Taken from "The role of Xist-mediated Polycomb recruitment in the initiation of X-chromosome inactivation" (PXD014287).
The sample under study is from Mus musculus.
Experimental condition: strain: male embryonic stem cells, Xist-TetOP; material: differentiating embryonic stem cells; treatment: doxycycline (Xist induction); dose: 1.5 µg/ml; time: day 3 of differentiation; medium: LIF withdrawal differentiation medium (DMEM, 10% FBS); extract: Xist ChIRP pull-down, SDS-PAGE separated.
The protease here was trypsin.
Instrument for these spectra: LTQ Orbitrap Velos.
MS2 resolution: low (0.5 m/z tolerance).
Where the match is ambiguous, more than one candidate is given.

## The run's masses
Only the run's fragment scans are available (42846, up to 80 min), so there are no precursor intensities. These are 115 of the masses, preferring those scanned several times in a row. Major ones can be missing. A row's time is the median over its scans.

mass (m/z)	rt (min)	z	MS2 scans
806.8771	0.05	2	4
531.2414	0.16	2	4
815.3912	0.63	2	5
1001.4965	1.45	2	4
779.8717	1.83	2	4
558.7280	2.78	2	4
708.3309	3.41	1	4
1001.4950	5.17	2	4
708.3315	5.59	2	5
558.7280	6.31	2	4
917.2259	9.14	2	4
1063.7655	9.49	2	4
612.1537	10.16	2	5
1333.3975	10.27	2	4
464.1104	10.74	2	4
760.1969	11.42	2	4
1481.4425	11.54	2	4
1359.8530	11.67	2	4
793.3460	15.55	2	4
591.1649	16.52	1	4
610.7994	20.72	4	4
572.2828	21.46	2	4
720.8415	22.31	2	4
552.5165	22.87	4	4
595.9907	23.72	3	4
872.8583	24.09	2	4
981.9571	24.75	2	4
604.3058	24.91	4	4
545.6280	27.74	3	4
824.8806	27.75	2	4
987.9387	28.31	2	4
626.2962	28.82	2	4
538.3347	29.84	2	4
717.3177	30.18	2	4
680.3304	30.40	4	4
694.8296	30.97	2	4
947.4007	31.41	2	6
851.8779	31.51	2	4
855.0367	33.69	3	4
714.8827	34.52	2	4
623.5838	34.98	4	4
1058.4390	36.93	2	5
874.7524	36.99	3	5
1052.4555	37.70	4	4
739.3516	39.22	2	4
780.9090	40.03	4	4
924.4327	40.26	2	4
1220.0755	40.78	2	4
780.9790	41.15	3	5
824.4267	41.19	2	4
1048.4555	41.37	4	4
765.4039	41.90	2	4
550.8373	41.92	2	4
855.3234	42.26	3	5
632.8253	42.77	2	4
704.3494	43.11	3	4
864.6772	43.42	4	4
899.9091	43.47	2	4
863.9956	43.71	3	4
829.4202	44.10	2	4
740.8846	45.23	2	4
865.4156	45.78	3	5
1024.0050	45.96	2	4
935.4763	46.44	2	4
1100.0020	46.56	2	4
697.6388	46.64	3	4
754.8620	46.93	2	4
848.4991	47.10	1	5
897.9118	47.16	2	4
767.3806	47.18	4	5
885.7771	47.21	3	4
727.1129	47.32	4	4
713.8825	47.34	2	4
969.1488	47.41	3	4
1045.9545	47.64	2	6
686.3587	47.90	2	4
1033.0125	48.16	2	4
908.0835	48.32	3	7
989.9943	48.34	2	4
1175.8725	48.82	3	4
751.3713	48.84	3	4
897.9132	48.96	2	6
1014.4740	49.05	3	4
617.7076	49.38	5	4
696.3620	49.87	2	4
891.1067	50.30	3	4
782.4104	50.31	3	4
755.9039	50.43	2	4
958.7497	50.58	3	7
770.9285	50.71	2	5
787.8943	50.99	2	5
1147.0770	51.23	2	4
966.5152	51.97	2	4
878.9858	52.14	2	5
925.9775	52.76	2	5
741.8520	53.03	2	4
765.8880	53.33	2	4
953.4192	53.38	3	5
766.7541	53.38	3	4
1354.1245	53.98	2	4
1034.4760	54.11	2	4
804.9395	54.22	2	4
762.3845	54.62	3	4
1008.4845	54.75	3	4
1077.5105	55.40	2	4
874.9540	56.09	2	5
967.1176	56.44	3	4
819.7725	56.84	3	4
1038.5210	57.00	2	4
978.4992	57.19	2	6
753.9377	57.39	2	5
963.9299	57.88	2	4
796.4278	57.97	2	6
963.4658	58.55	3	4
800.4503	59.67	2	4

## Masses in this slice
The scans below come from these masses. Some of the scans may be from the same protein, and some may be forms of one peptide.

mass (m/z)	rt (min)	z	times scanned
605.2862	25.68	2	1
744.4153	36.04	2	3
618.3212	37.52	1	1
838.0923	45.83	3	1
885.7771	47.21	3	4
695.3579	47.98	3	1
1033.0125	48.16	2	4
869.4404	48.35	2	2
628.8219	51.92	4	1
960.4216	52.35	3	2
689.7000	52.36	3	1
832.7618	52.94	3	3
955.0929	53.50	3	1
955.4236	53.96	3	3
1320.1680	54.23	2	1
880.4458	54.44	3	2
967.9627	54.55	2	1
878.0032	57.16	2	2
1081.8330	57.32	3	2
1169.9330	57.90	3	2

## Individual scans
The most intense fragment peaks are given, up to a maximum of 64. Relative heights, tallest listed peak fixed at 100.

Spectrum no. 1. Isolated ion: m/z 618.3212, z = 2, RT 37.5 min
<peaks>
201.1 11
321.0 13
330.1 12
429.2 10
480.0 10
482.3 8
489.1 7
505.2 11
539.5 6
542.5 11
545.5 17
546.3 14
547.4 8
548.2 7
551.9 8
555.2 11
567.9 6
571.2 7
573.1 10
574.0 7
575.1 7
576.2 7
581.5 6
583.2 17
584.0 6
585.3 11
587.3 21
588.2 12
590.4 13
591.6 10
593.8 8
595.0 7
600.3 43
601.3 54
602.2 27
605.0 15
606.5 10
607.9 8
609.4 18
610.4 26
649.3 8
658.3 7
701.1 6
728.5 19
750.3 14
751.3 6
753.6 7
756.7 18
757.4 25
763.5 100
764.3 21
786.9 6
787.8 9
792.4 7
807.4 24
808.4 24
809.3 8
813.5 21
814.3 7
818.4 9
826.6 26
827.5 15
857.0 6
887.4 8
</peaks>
Peak labels: 587.3 -> y5; 750.3 -> y6; 807.4 -> y7; 201.1 -> b2; 330.1 -> b3; 429.2 -> b4; 649.3 -> b6; 609.4 -> precursor-H2O^2; 751.3 -> y6+i
Sequence: AEEVGYPVMIK, more likely than not
From: Acetyl-CoA carboxylase 1 (Acaca, Q5SWU9), if the peptide is right

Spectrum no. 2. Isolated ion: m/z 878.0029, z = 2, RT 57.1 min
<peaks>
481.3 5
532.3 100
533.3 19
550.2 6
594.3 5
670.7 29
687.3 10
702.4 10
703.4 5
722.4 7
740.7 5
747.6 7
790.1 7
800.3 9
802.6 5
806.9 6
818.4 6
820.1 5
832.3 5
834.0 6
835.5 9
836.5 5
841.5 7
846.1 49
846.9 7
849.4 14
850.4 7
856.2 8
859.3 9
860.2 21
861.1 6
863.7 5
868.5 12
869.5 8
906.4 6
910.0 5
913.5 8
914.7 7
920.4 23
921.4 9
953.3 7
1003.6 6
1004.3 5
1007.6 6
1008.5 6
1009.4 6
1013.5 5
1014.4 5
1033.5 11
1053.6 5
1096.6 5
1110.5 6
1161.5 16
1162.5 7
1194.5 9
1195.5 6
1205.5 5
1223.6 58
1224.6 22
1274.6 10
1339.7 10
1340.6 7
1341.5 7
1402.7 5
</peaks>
Peak labels: 532.3 -> y4; 702.4 -> y6; 849.4 -> y7; 920.4 -> y8; 1033.5 -> y9; 1161.5 -> y10; 1274.6 -> y11; 1402.7 -> y12; 481.3 -> b5; 594.3 -> b6; 722.4 -> b7; 835.5 -> b8; 906.4 -> b9; 1053.6 -> b10; 1110.5 -> b11; 1223.6 -> b12; 832.3 -> y7-NH3; 818.4 -> b8-NH3; 533.3 -> y4+i; 703.4 -> y6+i; 836.5 -> b8+i; 850.4 -> y7+i; 921.4 -> y8+i; 1162.5 -> y10+i; 1224.6 -> b12+i
Sequence: LPAAQLQIAM[Oxidation]GIPLFR, almost certain
From: Acetyl-CoA carboxylase 1 (Acaca, Q5SWU9)

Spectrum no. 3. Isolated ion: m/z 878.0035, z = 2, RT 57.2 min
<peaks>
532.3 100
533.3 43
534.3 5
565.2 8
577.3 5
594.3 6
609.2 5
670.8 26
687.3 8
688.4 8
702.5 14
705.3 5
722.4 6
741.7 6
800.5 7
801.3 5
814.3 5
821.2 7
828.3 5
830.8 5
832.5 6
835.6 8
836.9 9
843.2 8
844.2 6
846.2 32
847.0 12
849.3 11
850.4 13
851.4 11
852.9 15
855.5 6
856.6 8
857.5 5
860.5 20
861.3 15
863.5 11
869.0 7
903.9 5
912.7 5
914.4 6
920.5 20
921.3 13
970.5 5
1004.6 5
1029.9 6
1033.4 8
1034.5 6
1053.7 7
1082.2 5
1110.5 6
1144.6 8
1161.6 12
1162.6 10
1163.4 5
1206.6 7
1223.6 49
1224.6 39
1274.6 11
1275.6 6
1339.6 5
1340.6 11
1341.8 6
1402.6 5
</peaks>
Same precursor as scan 2 and at about the same time. Recurring here: scan 2's y4, y6, y7, y8, y9, y10, y11 and y12.
Peak labels: 532.3 -> y4; 702.5 -> y6; 849.3 -> y7; 920.5 -> y8; 1033.4 -> y9; 1161.6 -> y10; 1274.6 -> y11; 1402.6 -> y12; 594.3 -> b6; 722.4 -> b7; 835.6 -> b8; 1110.5 -> b11; 1223.6 -> b12; 1144.6 -> y10-NH3; 577.3 -> b6-NH3; 705.3 -> b7-NH3; 1206.6 -> b12-NH3; 869.0 -> precursor-H2O^2; 533.3 -> y4+i; 921.3 -> y8+i; 1034.5 -> y9+i; 1162.6 -> y10+i; 1224.6 -> b12+i; 1275.6 -> y11+i
Sequence: LPAAQLQIAM[Oxidation]GIPLFR, almost certain
From: Acetyl-CoA carboxylase 1 (Acaca, Q5SWU9)

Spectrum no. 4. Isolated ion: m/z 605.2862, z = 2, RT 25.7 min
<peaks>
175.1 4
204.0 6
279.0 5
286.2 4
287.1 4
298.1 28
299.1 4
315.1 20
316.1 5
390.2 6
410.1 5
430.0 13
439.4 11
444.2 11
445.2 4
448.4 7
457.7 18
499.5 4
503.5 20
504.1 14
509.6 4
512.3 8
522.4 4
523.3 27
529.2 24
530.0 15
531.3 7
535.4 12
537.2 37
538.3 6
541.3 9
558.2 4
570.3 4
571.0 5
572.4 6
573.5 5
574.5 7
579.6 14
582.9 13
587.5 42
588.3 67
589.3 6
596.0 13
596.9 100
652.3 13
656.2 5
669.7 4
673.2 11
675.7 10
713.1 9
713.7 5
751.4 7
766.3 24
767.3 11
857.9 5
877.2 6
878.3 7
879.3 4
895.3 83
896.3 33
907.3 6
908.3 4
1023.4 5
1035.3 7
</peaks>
Peak labels: 175.1 -> y1; 390.2 -> y3; 537.2 -> y4; 652.3 -> y5; 766.3 -> y6; 895.3 -> y7; 1023.4 -> y8; 512.3 -> y8^2; 315.1 -> b2; 444.2 -> b3; 558.2 -> b4; 673.2 -> b5; 907.3 -> b7; 1035.3 -> b8; 286.2 -> y2-NH3; 878.3 -> y7-NH3; 298.1 -> b2-NH3; 656.2 -> b5-NH3; 287.1 -> a2; 596.0 -> precursor-H2O^2; 445.2 -> b3+i; 538.3 -> y4+i; 767.3 -> y6+i; 896.3 -> y7+i; 908.3 -> b7+i
Sequence: WQENDFSKR, almost certain
From: Acetyl-CoA carboxylase 1 (Acaca, Q5SWU9)

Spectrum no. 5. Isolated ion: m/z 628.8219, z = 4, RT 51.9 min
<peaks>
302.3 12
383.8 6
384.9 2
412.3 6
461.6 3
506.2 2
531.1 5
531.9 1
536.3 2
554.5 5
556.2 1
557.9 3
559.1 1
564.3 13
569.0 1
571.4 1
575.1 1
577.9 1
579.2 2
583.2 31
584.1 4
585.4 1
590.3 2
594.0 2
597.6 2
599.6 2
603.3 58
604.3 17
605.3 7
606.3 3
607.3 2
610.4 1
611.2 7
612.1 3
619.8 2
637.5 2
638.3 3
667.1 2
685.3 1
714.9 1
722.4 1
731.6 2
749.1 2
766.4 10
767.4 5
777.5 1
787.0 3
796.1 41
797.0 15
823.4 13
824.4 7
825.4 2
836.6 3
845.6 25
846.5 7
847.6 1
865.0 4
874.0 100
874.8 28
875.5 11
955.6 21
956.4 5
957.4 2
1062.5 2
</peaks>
Peak labels: 506.2 -> y4; 603.3 -> y5; 302.3 -> y5^2; 766.4 -> y6; 383.8 -> y6^2; 823.4 -> y7; 412.3 -> y7^2; 796.1 -> b15^2; 845.6 -> b16^2; 564.3 -> b16^3; 874.0 -> b17^2; 583.2 -> b17^3; 955.6 -> b18^2; 875.5 -> b8-NH3; 865.0 -> b17-H2O^2; 604.3 -> y5+i; 767.4 -> y6+i; 824.4 -> y7+i
Sequence: GYVKDVDDGLKAAEEVGYPVM[Oxidation]IK, highly likely
From: Acetyl-CoA carboxylase 1 (Acaca, Q5SWU9)

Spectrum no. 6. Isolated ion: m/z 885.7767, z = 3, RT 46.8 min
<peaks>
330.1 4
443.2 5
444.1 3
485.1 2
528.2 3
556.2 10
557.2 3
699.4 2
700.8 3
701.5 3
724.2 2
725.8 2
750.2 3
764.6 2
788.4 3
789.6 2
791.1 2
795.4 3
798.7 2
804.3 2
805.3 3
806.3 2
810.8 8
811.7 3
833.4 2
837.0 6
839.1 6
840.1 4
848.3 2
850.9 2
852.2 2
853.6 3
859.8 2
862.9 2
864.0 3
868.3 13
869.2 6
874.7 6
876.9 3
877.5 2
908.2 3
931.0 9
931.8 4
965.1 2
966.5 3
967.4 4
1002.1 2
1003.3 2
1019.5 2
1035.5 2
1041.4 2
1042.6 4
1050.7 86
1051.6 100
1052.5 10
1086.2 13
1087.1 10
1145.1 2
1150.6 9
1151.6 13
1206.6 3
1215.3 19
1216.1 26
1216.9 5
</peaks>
Peak labels: 788.4 -> y13^2; 839.1 -> y14^2; 931.0 -> y16^2; 966.5 -> y17^2; 1050.7 -> y19^2; 1086.2 -> y20^2; 1150.6 -> y21^2; 1215.3 -> y22^2; 485.1 -> b4; 556.2 -> b5; 795.4 -> b8; 557.2 -> b5+i
Sequence: IIEEAPAAIATPAVFEHM[Oxidation]EQC[Propionamide]AVK, highly likely
From: Acetyl-CoA carboxylase 1 (Acaca, Q5SWU9)

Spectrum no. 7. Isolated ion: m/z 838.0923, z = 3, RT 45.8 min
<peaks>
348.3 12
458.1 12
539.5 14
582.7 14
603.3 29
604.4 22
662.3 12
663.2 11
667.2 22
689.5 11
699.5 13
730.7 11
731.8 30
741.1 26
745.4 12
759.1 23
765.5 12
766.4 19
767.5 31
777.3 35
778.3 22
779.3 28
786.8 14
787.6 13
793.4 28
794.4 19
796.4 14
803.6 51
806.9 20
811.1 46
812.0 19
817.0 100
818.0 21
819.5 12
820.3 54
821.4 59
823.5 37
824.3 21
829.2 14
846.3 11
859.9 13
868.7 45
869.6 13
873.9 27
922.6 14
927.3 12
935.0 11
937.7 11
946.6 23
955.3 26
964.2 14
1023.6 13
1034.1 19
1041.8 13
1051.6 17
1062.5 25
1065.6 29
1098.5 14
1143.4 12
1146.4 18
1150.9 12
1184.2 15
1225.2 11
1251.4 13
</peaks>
The same neutral mass as scan 5, at another charge, but 6 min earlier. The peaks in common include scan 5's b17^2, b18^2, y5, y6 and y7.
Peak labels: 603.3 -> y5; 766.4 -> y6; 823.5 -> y7; 922.6 -> y8; 1051.6 -> y9; 811.1 -> y15^2; 868.7 -> y16^2; 777.3 -> b7; 1062.5 -> b10; 667.2 -> b13^2; 873.9 -> b17^2; 955.3 -> b18^2; 946.6 -> b18-H2O^2; 662.3 -> b6 or y12^2; 731.8 -> b14^2 or y20^3; 778.3 -> b7+i; 824.3 -> y7+i
Sequence: GYVKDVDDGLKAAEEVGYPVM[Oxidation]IK, almost certain
From: Acetyl-CoA carboxylase 1 (Acaca, Q5SWU9)

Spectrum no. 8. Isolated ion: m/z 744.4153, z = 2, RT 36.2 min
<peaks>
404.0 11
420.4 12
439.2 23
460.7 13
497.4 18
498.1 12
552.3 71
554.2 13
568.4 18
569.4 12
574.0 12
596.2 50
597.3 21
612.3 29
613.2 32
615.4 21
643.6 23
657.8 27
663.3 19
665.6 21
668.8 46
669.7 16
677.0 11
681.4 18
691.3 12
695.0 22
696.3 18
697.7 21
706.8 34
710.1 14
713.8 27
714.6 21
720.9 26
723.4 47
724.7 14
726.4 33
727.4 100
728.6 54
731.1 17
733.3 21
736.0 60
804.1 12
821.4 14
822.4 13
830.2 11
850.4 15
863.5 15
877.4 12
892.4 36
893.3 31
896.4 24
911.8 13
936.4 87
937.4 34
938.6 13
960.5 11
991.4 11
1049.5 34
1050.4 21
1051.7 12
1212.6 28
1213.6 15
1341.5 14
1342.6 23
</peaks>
Peak labels: 439.2 -> y3; 552.3 -> y4; 892.4 -> y7; 991.4 -> y8; 497.4 -> b4; 596.2 -> b5; 821.4 -> b7; 936.4 -> b8; 1049.5 -> b9; 1212.6 -> b10; 568.4 -> a5; 597.3 -> b5+i; 937.4 -> b8+i; 1050.4 -> b9+i; 1213.6 -> b10+i
Sequence: RILNVPQDLYEK, almost certain
From: Acetyl-CoA carboxylase 1 (Acaca, Q5SWU9)

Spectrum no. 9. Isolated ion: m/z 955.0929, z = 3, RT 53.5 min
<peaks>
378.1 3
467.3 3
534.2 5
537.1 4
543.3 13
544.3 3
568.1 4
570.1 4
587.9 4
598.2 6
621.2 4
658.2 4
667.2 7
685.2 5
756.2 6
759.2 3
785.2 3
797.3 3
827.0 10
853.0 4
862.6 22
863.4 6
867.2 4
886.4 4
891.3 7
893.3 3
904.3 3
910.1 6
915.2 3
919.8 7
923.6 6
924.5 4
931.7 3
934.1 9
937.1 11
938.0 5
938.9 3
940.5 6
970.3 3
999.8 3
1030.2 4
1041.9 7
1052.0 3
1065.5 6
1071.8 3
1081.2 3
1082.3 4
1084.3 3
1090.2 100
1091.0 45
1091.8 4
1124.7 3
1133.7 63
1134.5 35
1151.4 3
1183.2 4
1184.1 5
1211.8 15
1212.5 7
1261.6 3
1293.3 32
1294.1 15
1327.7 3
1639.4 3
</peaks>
Peak labels: 543.3 -> y4; 1327.7 -> y11; 827.0 -> y14^2; 919.8 -> y16^2; 1090.2 -> y19^2; 1133.7 -> y20^2; 1183.2 -> y21^2; 1211.8 -> y22^2; 1293.3 -> y23^2; 598.2 -> b5; 685.2 -> b6; 667.2 -> b6-H2O; 862.6 -> y15^2 or y23^3; 544.3 -> y4+i
Sequence: M[Oxidation]MYGVSPWGDAPIDFENSAHVPC[Propionamide]PR, about even or MM[Oxidation]YGVSPWGDAPIDFENSAHVPC[Propionamide]PR, about even
Localization is not certain.
From: Acetyl-CoA carboxylase 1 (Acaca, Q5SWU9)

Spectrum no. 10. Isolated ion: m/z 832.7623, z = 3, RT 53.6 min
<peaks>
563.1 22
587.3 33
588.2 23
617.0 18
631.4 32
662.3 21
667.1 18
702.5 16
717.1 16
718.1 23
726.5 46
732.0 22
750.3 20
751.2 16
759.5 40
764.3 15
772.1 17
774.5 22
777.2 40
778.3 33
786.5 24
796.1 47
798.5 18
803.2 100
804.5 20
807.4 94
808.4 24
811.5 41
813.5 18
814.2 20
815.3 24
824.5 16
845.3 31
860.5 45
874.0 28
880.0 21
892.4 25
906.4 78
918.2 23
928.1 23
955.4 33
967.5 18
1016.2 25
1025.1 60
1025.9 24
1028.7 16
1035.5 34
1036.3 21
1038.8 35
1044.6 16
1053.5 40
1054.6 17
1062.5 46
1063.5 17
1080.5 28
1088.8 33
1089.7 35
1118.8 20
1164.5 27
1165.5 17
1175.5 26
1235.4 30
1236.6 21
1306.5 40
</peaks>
Compared with scan 7, this peptide measures about 15.99 Da lighter. Shared peaks include scan 7's b7, b10, b13^2, b17^2 and b18^2. Shifted by that mass: that scan's y5 to 587.3, y6 to 750.3, y7 to 807.4, y8 to 906.4, y9 to 1035.5.
Peak labels: 587.3 -> y5; 750.3 -> y6; 807.4 -> y7; 906.4 -> y8; 1035.5 -> y9; 1164.5 -> y10; 1306.5 -> y12; 718.1 -> y13^2; 774.5 -> y14^2; 803.2 -> y15^2; 860.5 -> y16^2; 918.2 -> y17^2; 967.5 -> y18^2; 1025.1 -> y19^2; 1088.8 -> y20^2; 726.5 -> y20^3; 759.5 -> y21^3; 563.1 -> b5; 662.3 -> b6; 777.2 -> b7; 892.4 -> b8; 1062.5 -> b10; 631.4 -> b12^2; 667.1 -> b13^2; 796.1 -> b15^2; 845.3 -> b16^2; 874.0 -> b17^2; 955.4 -> b18^2; 1053.5 -> b20^2; 1175.5 -> b22^2; 808.4 -> y7+i; 1036.3 -> y9+i; 1063.5 -> b10+i; 1165.5 -> y10+i
Sequence: GYVKDVDDGLKAAEEVGYPVMIK, almost certain
From: Acetyl-CoA carboxylase 1 (Acaca, Q5SWU9)

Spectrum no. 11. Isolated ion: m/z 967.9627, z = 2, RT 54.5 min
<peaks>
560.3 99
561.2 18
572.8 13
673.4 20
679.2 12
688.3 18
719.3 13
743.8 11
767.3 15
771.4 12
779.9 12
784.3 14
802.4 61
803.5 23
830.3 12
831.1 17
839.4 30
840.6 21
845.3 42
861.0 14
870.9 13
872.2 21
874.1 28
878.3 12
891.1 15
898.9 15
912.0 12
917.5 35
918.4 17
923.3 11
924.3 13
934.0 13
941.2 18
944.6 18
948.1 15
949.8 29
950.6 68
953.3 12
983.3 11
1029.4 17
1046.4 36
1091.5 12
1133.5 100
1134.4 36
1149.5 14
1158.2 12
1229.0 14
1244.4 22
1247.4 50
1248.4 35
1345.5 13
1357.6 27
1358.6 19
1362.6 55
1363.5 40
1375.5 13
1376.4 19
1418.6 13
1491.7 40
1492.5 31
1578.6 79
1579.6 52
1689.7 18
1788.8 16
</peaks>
Peak labels: 560.3 -> y5; 673.4 -> y6; 917.5 -> y8; 1046.4 -> y9; 1133.5 -> y10; 1247.4 -> y11; 1362.6 -> y12; 1491.7 -> y13; 1578.6 -> y14; 839.4 -> y15^2; 688.3 -> b7; 1375.5 -> b13; 1689.7 -> b16; 1788.8 -> b17; 1029.4 -> y9-NH3; 1345.5 -> y12-NH3; 784.3 -> b8-H2O; 872.2 -> b9-NH3; 1244.4 -> b12-H2O; 1357.6 -> b13-H2O; 802.4 -> y7 or b8; 561.2 -> y5+i; 918.4 -> y8+i; 1134.4 -> y10+i; 1248.4 -> y11+i; 1358.6 -> b13-H2O+i; 1363.5 -> y12+i; 1492.5 -> y13+i; 1579.6 -> y14+i
Sequence: IGSVSEDNSEDEISNLVK, almost certain
From: Acetyl-CoA carboxylase 1 (Acaca, Q5SWU9)

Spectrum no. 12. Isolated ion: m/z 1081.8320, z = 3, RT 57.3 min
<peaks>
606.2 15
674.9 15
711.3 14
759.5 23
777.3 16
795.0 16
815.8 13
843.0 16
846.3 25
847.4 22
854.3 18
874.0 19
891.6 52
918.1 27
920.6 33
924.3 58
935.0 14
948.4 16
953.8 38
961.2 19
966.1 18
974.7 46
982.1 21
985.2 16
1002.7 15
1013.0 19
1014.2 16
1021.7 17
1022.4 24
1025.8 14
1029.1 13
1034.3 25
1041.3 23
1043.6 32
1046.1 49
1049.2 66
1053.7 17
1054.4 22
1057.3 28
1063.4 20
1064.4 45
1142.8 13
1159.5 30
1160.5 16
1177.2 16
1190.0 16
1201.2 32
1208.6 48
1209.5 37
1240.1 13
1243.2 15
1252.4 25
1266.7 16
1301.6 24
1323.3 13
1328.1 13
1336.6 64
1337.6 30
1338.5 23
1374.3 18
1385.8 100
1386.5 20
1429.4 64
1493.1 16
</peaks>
Peak labels: 606.2 -> y4; 759.5 -> y14^2; 815.8 -> y15^2; 1064.4 -> y19^2; 777.3 -> y21^3; 1208.6 -> y22^2; 1301.6 -> y24^2; 1385.8 -> y26^2; 924.3 -> y26^3; 1429.4 -> y27^2; 1159.5 -> y22-H3PO4^2; 711.3 -> b8-H2O; 1190.0 -> b24-H2O^2; 1336.6 -> y26-H3PO4^2 or y25^2; 1049.2 -> precursor-H3PO4^3
Sequence: EGSLSPASVSSDT[Phospho]LSDLGISGLQDGLAFHM[Oxidation]R, about even or EGSLSPASVSSDTLS[Phospho]DLGISGLQDGLAFHM[Oxidation]R, less likely or EGSLSPASVSS[Phospho]DTLSDLGISGLQDGLAFHM[Oxidation]R, less likely or EGSLSPASVS[Phospho]SDTLSDLGISGLQDGLAFHM[Oxidation]R, less likely
Localization is not certain.
From: Acetyl-CoA carboxylase 1 (Acaca, Q5SWU9)

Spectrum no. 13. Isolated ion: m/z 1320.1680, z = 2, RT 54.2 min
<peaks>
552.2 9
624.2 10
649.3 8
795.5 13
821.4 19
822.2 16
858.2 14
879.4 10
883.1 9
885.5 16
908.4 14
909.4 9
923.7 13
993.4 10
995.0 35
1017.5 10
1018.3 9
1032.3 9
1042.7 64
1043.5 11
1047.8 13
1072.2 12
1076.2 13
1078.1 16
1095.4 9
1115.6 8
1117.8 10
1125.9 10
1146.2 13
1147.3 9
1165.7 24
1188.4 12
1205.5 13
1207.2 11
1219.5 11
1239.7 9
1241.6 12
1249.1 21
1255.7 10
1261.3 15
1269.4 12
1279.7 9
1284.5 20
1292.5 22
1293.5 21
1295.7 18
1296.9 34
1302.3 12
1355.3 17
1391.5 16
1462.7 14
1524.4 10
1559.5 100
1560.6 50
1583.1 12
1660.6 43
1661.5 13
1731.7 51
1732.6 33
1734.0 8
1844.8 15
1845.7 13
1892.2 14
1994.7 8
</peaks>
Relative to scan 6, this peptide measures about 15.99 Da lighter. Shared peaks include scan 6's b8. Moved by the same mass, divided by the ion's charge: scan 6's y19^2 to 1042.7, y20^2 to 1078.1, y22^2 to 1207.2.
Peak labels: 879.4 -> y7; 1292.5 -> y10; 1391.5 -> y11; 1462.7 -> y12; 1559.5 -> y13; 1660.6 -> y14; 1731.7 -> y15; 1844.8 -> y16; 1042.7 -> y19^2; 1078.1 -> y20^2; 1207.2 -> y22^2; 795.5 -> b8; 908.4 -> b9; 909.4 -> b9+i; 1293.5 -> y10+i; 1560.6 -> y13+i; 1661.5 -> y14+i; 1732.6 -> y15+i; 1845.7 -> y16+i
Sequence: IIEEAPAAIATPAVFEHMEQC[Propionamide]AVK, almost certain
From: Acetyl-CoA carboxylase 1 (Acaca, Q5SWU9)

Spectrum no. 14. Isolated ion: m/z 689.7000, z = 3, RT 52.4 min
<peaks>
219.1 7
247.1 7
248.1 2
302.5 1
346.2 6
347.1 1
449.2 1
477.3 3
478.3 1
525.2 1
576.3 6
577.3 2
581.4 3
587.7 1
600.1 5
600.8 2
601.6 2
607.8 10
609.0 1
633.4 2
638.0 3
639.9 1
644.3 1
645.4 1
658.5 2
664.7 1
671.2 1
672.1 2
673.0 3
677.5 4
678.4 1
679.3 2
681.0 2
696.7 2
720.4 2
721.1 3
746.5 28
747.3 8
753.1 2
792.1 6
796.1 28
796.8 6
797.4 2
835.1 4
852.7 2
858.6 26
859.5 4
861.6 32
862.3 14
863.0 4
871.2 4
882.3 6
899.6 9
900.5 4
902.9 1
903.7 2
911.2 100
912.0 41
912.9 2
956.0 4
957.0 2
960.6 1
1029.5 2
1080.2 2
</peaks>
Peak labels: 746.5 -> y13^2; 796.1 -> y14^2; 861.6 -> y15^2; 911.2 -> y16^2; 607.8 -> y16^3; 247.1 -> b2; 346.2 -> b3; 477.3 -> b4; 576.3 -> b5; 677.5 -> b6; 219.1 -> a2; 577.3 -> b5+i; 678.4 -> b6+i
Sequence: FVVMVTPEDLKANAEYIK, highly likely
From: Acetyl-CoA carboxylase 1 (Acaca, Q5SWU9) (or a close relative)

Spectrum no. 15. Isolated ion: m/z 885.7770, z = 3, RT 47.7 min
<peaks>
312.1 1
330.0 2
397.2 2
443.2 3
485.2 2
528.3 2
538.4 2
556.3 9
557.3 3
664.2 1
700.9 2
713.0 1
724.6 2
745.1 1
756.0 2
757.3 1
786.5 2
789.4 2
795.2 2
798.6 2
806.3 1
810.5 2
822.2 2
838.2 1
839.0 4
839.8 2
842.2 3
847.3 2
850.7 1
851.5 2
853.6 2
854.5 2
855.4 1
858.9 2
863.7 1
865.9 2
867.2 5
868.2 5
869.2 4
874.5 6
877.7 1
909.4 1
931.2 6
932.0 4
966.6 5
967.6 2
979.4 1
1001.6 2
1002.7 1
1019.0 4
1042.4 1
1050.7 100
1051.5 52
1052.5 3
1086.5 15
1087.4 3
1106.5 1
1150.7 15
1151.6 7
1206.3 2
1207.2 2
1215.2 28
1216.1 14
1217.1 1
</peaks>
The same precursor as scan 6. Recurring here: scan 6's b5, y14^2, y16^2, y17^2, y19^2, y20^2, y21^2 and y22^2.
Peak labels: 839.0 -> y14^2; 874.5 -> y15^2; 931.2 -> y16^2; 966.6 -> y17^2; 1050.7 -> y19^2; 1086.5 -> y20^2; 1150.7 -> y21^2; 1215.2 -> y22^2; 556.3 -> b5; 1019.0 -> b19^2; 557.3 -> b5+i
Sequence: IIEEAPAAIATPAVFEHM[Oxidation]EQC[Propionamide]AVK, highly likely
From: Acetyl-CoA carboxylase 1 (Acaca, Q5SWU9)

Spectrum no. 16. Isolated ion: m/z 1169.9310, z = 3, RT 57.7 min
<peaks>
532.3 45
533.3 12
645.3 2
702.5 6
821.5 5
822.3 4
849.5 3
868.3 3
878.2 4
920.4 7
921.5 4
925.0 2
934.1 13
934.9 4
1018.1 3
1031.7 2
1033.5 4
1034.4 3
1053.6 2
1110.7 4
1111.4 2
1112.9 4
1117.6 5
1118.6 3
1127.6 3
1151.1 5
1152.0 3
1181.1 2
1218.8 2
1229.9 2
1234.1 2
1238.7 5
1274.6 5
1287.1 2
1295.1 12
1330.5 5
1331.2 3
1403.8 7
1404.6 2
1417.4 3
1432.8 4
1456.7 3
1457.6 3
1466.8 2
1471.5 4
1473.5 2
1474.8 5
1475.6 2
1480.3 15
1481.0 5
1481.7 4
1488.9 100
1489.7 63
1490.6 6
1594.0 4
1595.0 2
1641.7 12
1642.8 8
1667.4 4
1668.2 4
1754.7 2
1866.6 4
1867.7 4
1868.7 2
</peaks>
Against scan 3, this peptide measures about 1752.78 Da heavier. The peaks in common include that scan's y4, y7, y8, y9 and y11.
Peak labels: 532.3 -> y4; 645.3 -> y5; 849.5 -> y7; 920.4 -> y8; 1033.5 -> y9; 1274.6 -> y11; 1641.7 -> y15; 821.5 -> y15^2; 878.2 -> b7; 1866.6 -> b16; 934.1 -> b16^2; 1018.1 -> b18^2; 1053.6 -> b19^2; 1117.6 -> b20^2; 1295.1 -> b23^2; 1403.8 -> b25^2; 1488.9 -> b27^2; 1667.4 -> b30^2; 1456.7 -> y13-NH3; 533.3 -> y4+i; 921.5 -> y8+i; 1457.6 -> y13-NH3+i; 1642.8 -> y15+i; 1867.7 -> b16+i
Sequence: LQVEHPC[Propionamide]TEM[Oxidation]VADVNLPAAQLQIAM[Oxidation]GIPLFR, almost certain
From: Acetyl-CoA carboxylase 1 (Acaca, Q5SWU9)

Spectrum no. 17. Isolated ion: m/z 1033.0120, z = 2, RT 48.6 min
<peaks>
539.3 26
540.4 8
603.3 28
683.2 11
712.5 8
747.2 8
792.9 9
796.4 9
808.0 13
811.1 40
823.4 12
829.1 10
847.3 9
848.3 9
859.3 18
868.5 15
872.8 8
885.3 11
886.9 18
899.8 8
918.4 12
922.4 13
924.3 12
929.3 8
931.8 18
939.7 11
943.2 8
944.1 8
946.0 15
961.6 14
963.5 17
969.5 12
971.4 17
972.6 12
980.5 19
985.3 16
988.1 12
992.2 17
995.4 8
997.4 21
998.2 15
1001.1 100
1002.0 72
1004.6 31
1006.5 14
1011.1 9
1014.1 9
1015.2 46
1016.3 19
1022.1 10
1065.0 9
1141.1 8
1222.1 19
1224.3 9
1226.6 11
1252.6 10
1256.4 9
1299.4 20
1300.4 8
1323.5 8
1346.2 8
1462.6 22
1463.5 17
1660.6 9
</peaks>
Relative to scan 7, the neutral mass is about 447.25 Da lighter. Recurring here: scan 7's y5, y7, y8 and y15^2.
Peak labels: 603.3 -> y5; 823.4 -> y7; 922.4 -> y8; 811.1 -> y15^2; 885.3 -> b9; 1299.4 -> b13; 1462.6 -> b14; 796.4 -> b8-H2O; 997.4 -> b10-NH3; 868.5 -> y16^2 or b9-NH3; 1300.4 -> b13+i; 1463.5 -> b14+i
Sequence: DVDDGLKAAEEVGYPVM[Oxidation]IK, highly likely
From: Acetyl-CoA carboxylase 1 (Acaca, Q5SWU9)

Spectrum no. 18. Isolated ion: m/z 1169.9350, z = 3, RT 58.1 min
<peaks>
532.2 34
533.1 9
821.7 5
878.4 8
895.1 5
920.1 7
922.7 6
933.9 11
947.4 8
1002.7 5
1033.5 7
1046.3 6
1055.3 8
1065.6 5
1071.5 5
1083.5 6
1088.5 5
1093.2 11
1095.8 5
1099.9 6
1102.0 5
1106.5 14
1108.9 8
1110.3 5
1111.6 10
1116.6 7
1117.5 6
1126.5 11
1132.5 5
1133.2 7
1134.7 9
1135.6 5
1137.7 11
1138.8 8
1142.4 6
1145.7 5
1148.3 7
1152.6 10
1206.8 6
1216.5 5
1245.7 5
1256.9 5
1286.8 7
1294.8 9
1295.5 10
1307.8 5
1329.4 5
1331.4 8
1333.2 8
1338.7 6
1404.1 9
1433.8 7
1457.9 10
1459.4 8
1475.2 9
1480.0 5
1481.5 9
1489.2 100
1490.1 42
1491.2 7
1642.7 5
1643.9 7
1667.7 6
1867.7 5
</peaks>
The same precursor as scan 16 and at about the same time. Shared peaks include scan 16's b7, b16^2, b23^2, b25^2, b27^2, y4, y9 and y15^2.
Peak labels: 532.2 -> y4; 1033.5 -> y9; 821.7 -> y15^2; 878.4 -> b7; 933.9 -> b16^2; 1294.8 -> b23^2; 1404.1 -> b25^2; 1489.2 -> b27^2; 533.1 -> y4+i
Sequence: LQVEHPC[Propionamide]TEM[Oxidation]VADVNLPAAQLQIAM[Oxidation]GIPLFR, highly likely
From: Acetyl-CoA carboxylase 1 (Acaca, Q5SWU9)

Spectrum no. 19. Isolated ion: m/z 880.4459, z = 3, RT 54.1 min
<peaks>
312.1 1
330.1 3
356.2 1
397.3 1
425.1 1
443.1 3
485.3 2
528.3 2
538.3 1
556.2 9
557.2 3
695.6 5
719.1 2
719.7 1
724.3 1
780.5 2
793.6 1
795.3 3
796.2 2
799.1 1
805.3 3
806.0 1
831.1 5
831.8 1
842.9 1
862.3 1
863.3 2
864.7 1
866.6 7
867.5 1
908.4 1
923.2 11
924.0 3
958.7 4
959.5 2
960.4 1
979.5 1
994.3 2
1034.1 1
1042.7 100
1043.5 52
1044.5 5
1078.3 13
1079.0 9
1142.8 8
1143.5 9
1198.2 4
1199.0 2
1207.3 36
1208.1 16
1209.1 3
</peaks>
Same neutral mass as scan 13, at another charge and at about the same time. Recurring here: scan 13's b8, y19^2, y20^2 and y22^2.
Peak labels: 831.1 -> y14^2; 866.6 -> y15^2; 923.2 -> y16^2; 958.7 -> y17^2; 994.3 -> y18^2; 1042.7 -> y19^2; 695.6 -> y19^3; 1078.3 -> y20^2; 719.1 -> y20^3; 1142.8 -> y21^2; 1207.3 -> y22^2; 805.3 -> y22^3; 556.2 -> b5; 795.3 -> b8; 528.3 -> a5; 557.2 -> b5+i; 796.2 -> b8+i
Sequence: IIEEAPAAIATPAVFEHMEQC[Propionamide]AVK, highly likely
From: Acetyl-CoA carboxylase 1 (Acaca, Q5SWU9)

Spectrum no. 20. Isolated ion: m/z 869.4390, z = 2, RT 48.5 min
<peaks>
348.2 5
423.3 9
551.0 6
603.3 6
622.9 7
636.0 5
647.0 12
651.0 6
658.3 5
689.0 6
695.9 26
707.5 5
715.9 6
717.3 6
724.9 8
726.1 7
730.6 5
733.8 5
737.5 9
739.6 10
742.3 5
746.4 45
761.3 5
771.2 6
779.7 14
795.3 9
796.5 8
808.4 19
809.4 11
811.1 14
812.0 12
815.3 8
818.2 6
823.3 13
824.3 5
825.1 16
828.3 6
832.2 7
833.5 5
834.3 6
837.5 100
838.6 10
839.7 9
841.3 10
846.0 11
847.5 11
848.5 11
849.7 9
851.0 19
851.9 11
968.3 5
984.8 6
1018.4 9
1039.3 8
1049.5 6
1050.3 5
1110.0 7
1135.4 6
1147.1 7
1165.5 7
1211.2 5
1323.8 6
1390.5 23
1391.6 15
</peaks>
Peak labels: 423.3 -> y3; 737.5 -> y6; 808.4 -> y7; 1049.5 -> y9; 1390.5 -> y12; 695.9 -> y12^2; 746.4 -> y13^2; 348.2 -> b3; 809.4 -> y7+i; 1391.6 -> y12+i
Sequence: M[Oxidation]VTPEDLKANAEYIK, almost certain
From: Acetyl-CoA carboxylase 1 (Acaca, Q5SWU9) (or a close relative)

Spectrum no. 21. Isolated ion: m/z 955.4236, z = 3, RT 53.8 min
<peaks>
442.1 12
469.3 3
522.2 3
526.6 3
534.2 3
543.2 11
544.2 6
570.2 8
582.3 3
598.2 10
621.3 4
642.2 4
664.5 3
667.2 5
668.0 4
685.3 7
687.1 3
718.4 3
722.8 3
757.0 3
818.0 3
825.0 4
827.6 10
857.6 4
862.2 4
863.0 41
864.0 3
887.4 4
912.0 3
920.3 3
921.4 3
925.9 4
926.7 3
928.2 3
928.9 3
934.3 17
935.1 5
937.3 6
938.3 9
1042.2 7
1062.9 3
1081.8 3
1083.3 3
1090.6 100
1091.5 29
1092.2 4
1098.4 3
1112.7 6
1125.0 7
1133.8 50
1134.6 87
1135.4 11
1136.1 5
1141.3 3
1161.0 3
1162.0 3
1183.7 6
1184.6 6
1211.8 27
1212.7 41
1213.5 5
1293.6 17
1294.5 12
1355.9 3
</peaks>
Peak labels: 543.2 -> y4; 827.6 -> y14^2; 863.0 -> y15^2; 1090.6 -> y19^2; 1133.8 -> y20^2; 1183.7 -> y21^2; 1211.8 -> y22^2; 1293.6 -> y23^2; 442.1 -> b3; 598.2 -> b5; 685.3 -> b6
Sequence: M[Oxidation]MYGVSPWGDAPIDFEN[Deamidated]SAHVPC[Propionamide]PR, about even or MM[Oxidation]YGVSPWGDAPIDFEN[Deamidated]SAHVPC[Propionamide]PR, about even
Localization is not certain.
From: Acetyl-CoA carboxylase 1 (Acaca, Q5SWU9)

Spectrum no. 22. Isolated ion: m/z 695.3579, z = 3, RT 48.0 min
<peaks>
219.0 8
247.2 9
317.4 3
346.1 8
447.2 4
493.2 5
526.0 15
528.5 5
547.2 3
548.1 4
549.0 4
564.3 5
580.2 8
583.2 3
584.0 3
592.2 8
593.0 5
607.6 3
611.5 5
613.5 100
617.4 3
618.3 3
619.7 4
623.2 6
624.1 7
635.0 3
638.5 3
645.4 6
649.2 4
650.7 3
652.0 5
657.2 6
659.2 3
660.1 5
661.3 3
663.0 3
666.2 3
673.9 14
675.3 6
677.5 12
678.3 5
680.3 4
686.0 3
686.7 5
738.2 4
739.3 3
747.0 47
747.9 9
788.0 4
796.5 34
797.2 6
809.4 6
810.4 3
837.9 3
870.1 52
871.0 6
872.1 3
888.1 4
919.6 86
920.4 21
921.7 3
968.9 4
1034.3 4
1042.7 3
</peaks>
Relative to scan 14, this peptide measures about 16.97 Da heavier. Shared peaks include scan 14's b2, b3 and y14^2. Shifted by that mass, divided by the ion's charge: that scan's y15^2 to 870.1, y16^2 to 919.6, y16^3 to 613.5.
Peak labels: 623.2 -> y5; 809.4 -> y7; 526.0 -> y9^2; 747.0 -> y13^2; 796.5 -> y14^2; 870.1 -> y15^2; 580.2 -> y15^3; 919.6 -> y16^2; 613.5 -> y16^3; 247.2 -> b2; 346.1 -> b3; 493.2 -> b4; 592.2 -> b5; 673.9 -> b12^2; 675.3 -> b6-H2O; 219.0 -> a2; 810.4 -> y7+i
Sequence: FVVM[Oxidation]VTPEDLKAN[Deamidated]AEYIK, highly likely
From: Acetyl-CoA carboxylase 1 (Acaca, Q5SWU9) (or a close relative)

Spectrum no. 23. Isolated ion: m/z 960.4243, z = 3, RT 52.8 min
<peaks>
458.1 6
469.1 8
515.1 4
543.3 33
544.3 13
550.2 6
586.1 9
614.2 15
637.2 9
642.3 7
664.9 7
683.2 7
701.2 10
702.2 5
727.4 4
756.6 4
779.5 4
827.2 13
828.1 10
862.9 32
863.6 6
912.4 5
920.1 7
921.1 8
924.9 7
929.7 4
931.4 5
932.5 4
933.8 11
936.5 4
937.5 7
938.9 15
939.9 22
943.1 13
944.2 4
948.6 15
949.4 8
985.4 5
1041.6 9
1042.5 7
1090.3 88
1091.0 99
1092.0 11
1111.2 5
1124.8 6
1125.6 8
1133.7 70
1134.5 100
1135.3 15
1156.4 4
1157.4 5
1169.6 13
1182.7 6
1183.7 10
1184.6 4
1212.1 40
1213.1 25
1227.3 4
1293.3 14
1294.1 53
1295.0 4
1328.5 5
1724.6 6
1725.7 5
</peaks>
Peak labels: 543.3 -> y4; 642.3 -> y5; 779.5 -> y6; 937.5 -> y8; 469.1 -> y8^2; 827.2 -> y14^2; 862.9 -> y15^2; 920.1 -> y16^2; 948.6 -> y17^2; 1090.3 -> y19^2; 1133.7 -> y20^2; 1212.1 -> y22^2; 1293.3 -> y23^2; 458.1 -> b3; 515.1 -> b4; 614.2 -> b5; 701.2 -> b6; 1156.4 -> b10; 1227.3 -> b11; 683.2 -> b6-H2O; 586.1 -> a5; 939.9 -> y17-NH3^2 or y17-H2O^2; 1041.6 -> y18^2 or b9; 544.3 -> y4+i; 702.2 -> b6+i
Sequence: M[Oxidation]M[Oxidation]YGVSPWGDAPIDFENSAHVPC[Propionamide]PR, almost certain
From: Acetyl-CoA carboxylase 1 (Acaca, Q5SWU9)

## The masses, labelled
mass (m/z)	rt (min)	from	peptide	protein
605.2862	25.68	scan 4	WQENDFSKR	Acaca
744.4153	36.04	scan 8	RILNVPQDLYEK	Acaca
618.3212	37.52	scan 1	AEEVGYPVMIK (uncertain)	Acaca, if the peptide is right
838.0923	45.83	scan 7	GYVKDVDDGLKAAEEVGYPVM[Oxidation]IK	Acaca
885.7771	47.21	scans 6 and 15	IIEEAPAAIATPAVFEHM[Oxidation]EQC[Propionamide]AVK	Acaca
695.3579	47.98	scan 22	FVVM[Oxidation]VTPEDLKAN[Deamidated]AEYIK	Acaca (or a close relative)
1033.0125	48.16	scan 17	DVDDGLKAAEEVGYPVM[Oxidation]IK	Acaca
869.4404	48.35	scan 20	M[Oxidation]VTPEDLKANAEYIK	Acaca (or a close relative)
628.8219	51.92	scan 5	GYVKDVDDGLKAAEEVGYPVM[Oxidation]IK	Acaca
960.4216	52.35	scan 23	M[Oxidation]M[Oxidation]YGVSPWGDAPIDFENSAHVPC[Propionamide]PR	Acaca
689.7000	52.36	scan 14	FVVMVTPEDLKANAEYIK	Acaca (or a close relative)
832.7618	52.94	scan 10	GYVKDVDDGLKAAEEVGYPVMIK	Acaca
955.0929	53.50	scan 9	M[Oxidation]MYGVSPWGDAPIDFENSAHVPC[Propionamide]PR (site uncertain)	Acaca
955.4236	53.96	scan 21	M[Oxidation]MYGVSPWGDAPIDFEN[Deamidated]SAHVPC[Propionamide]PR (site uncertain)	Acaca
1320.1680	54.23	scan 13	IIEEAPAAIATPAVFEHMEQC[Propionamide]AVK	Acaca
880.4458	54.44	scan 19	IIEEAPAAIATPAVFEHMEQC[Propionamide]AVK	Acaca
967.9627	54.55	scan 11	IGSVSEDNSEDEISNLVK	Acaca
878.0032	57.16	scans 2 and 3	LPAAQLQIAM[Oxidation]GIPLFR	Acaca
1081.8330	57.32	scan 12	EGSLSPASVSSDT[Phospho]LSDLGISGLQDGLAFHM[Oxidation]R (site uncertain)	Acaca
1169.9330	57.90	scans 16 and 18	LQVEHPC[Propionamide]TEM[Oxidation]VADVNLPAAQLQIAM[Oxidation]GIPLFR	Acaca

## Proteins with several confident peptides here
- Scans 2, 3, 4, 5, 6, 7, 8, 9, 10, 11, 12, 13, 14, 15, 16, 17, 18, 19, 20, 21, 22 and 23: 12 peptides of Acetyl-CoA carboxylase 1 (Acaca, Q5SWU9). These scans cover residues 21-38, 45-75, 152-169, 268-310, 386-409, 441-471 and 477-501 of its 2345 residues. 2 of the peptides could also come from a close relative. Scan 1 may belong here too.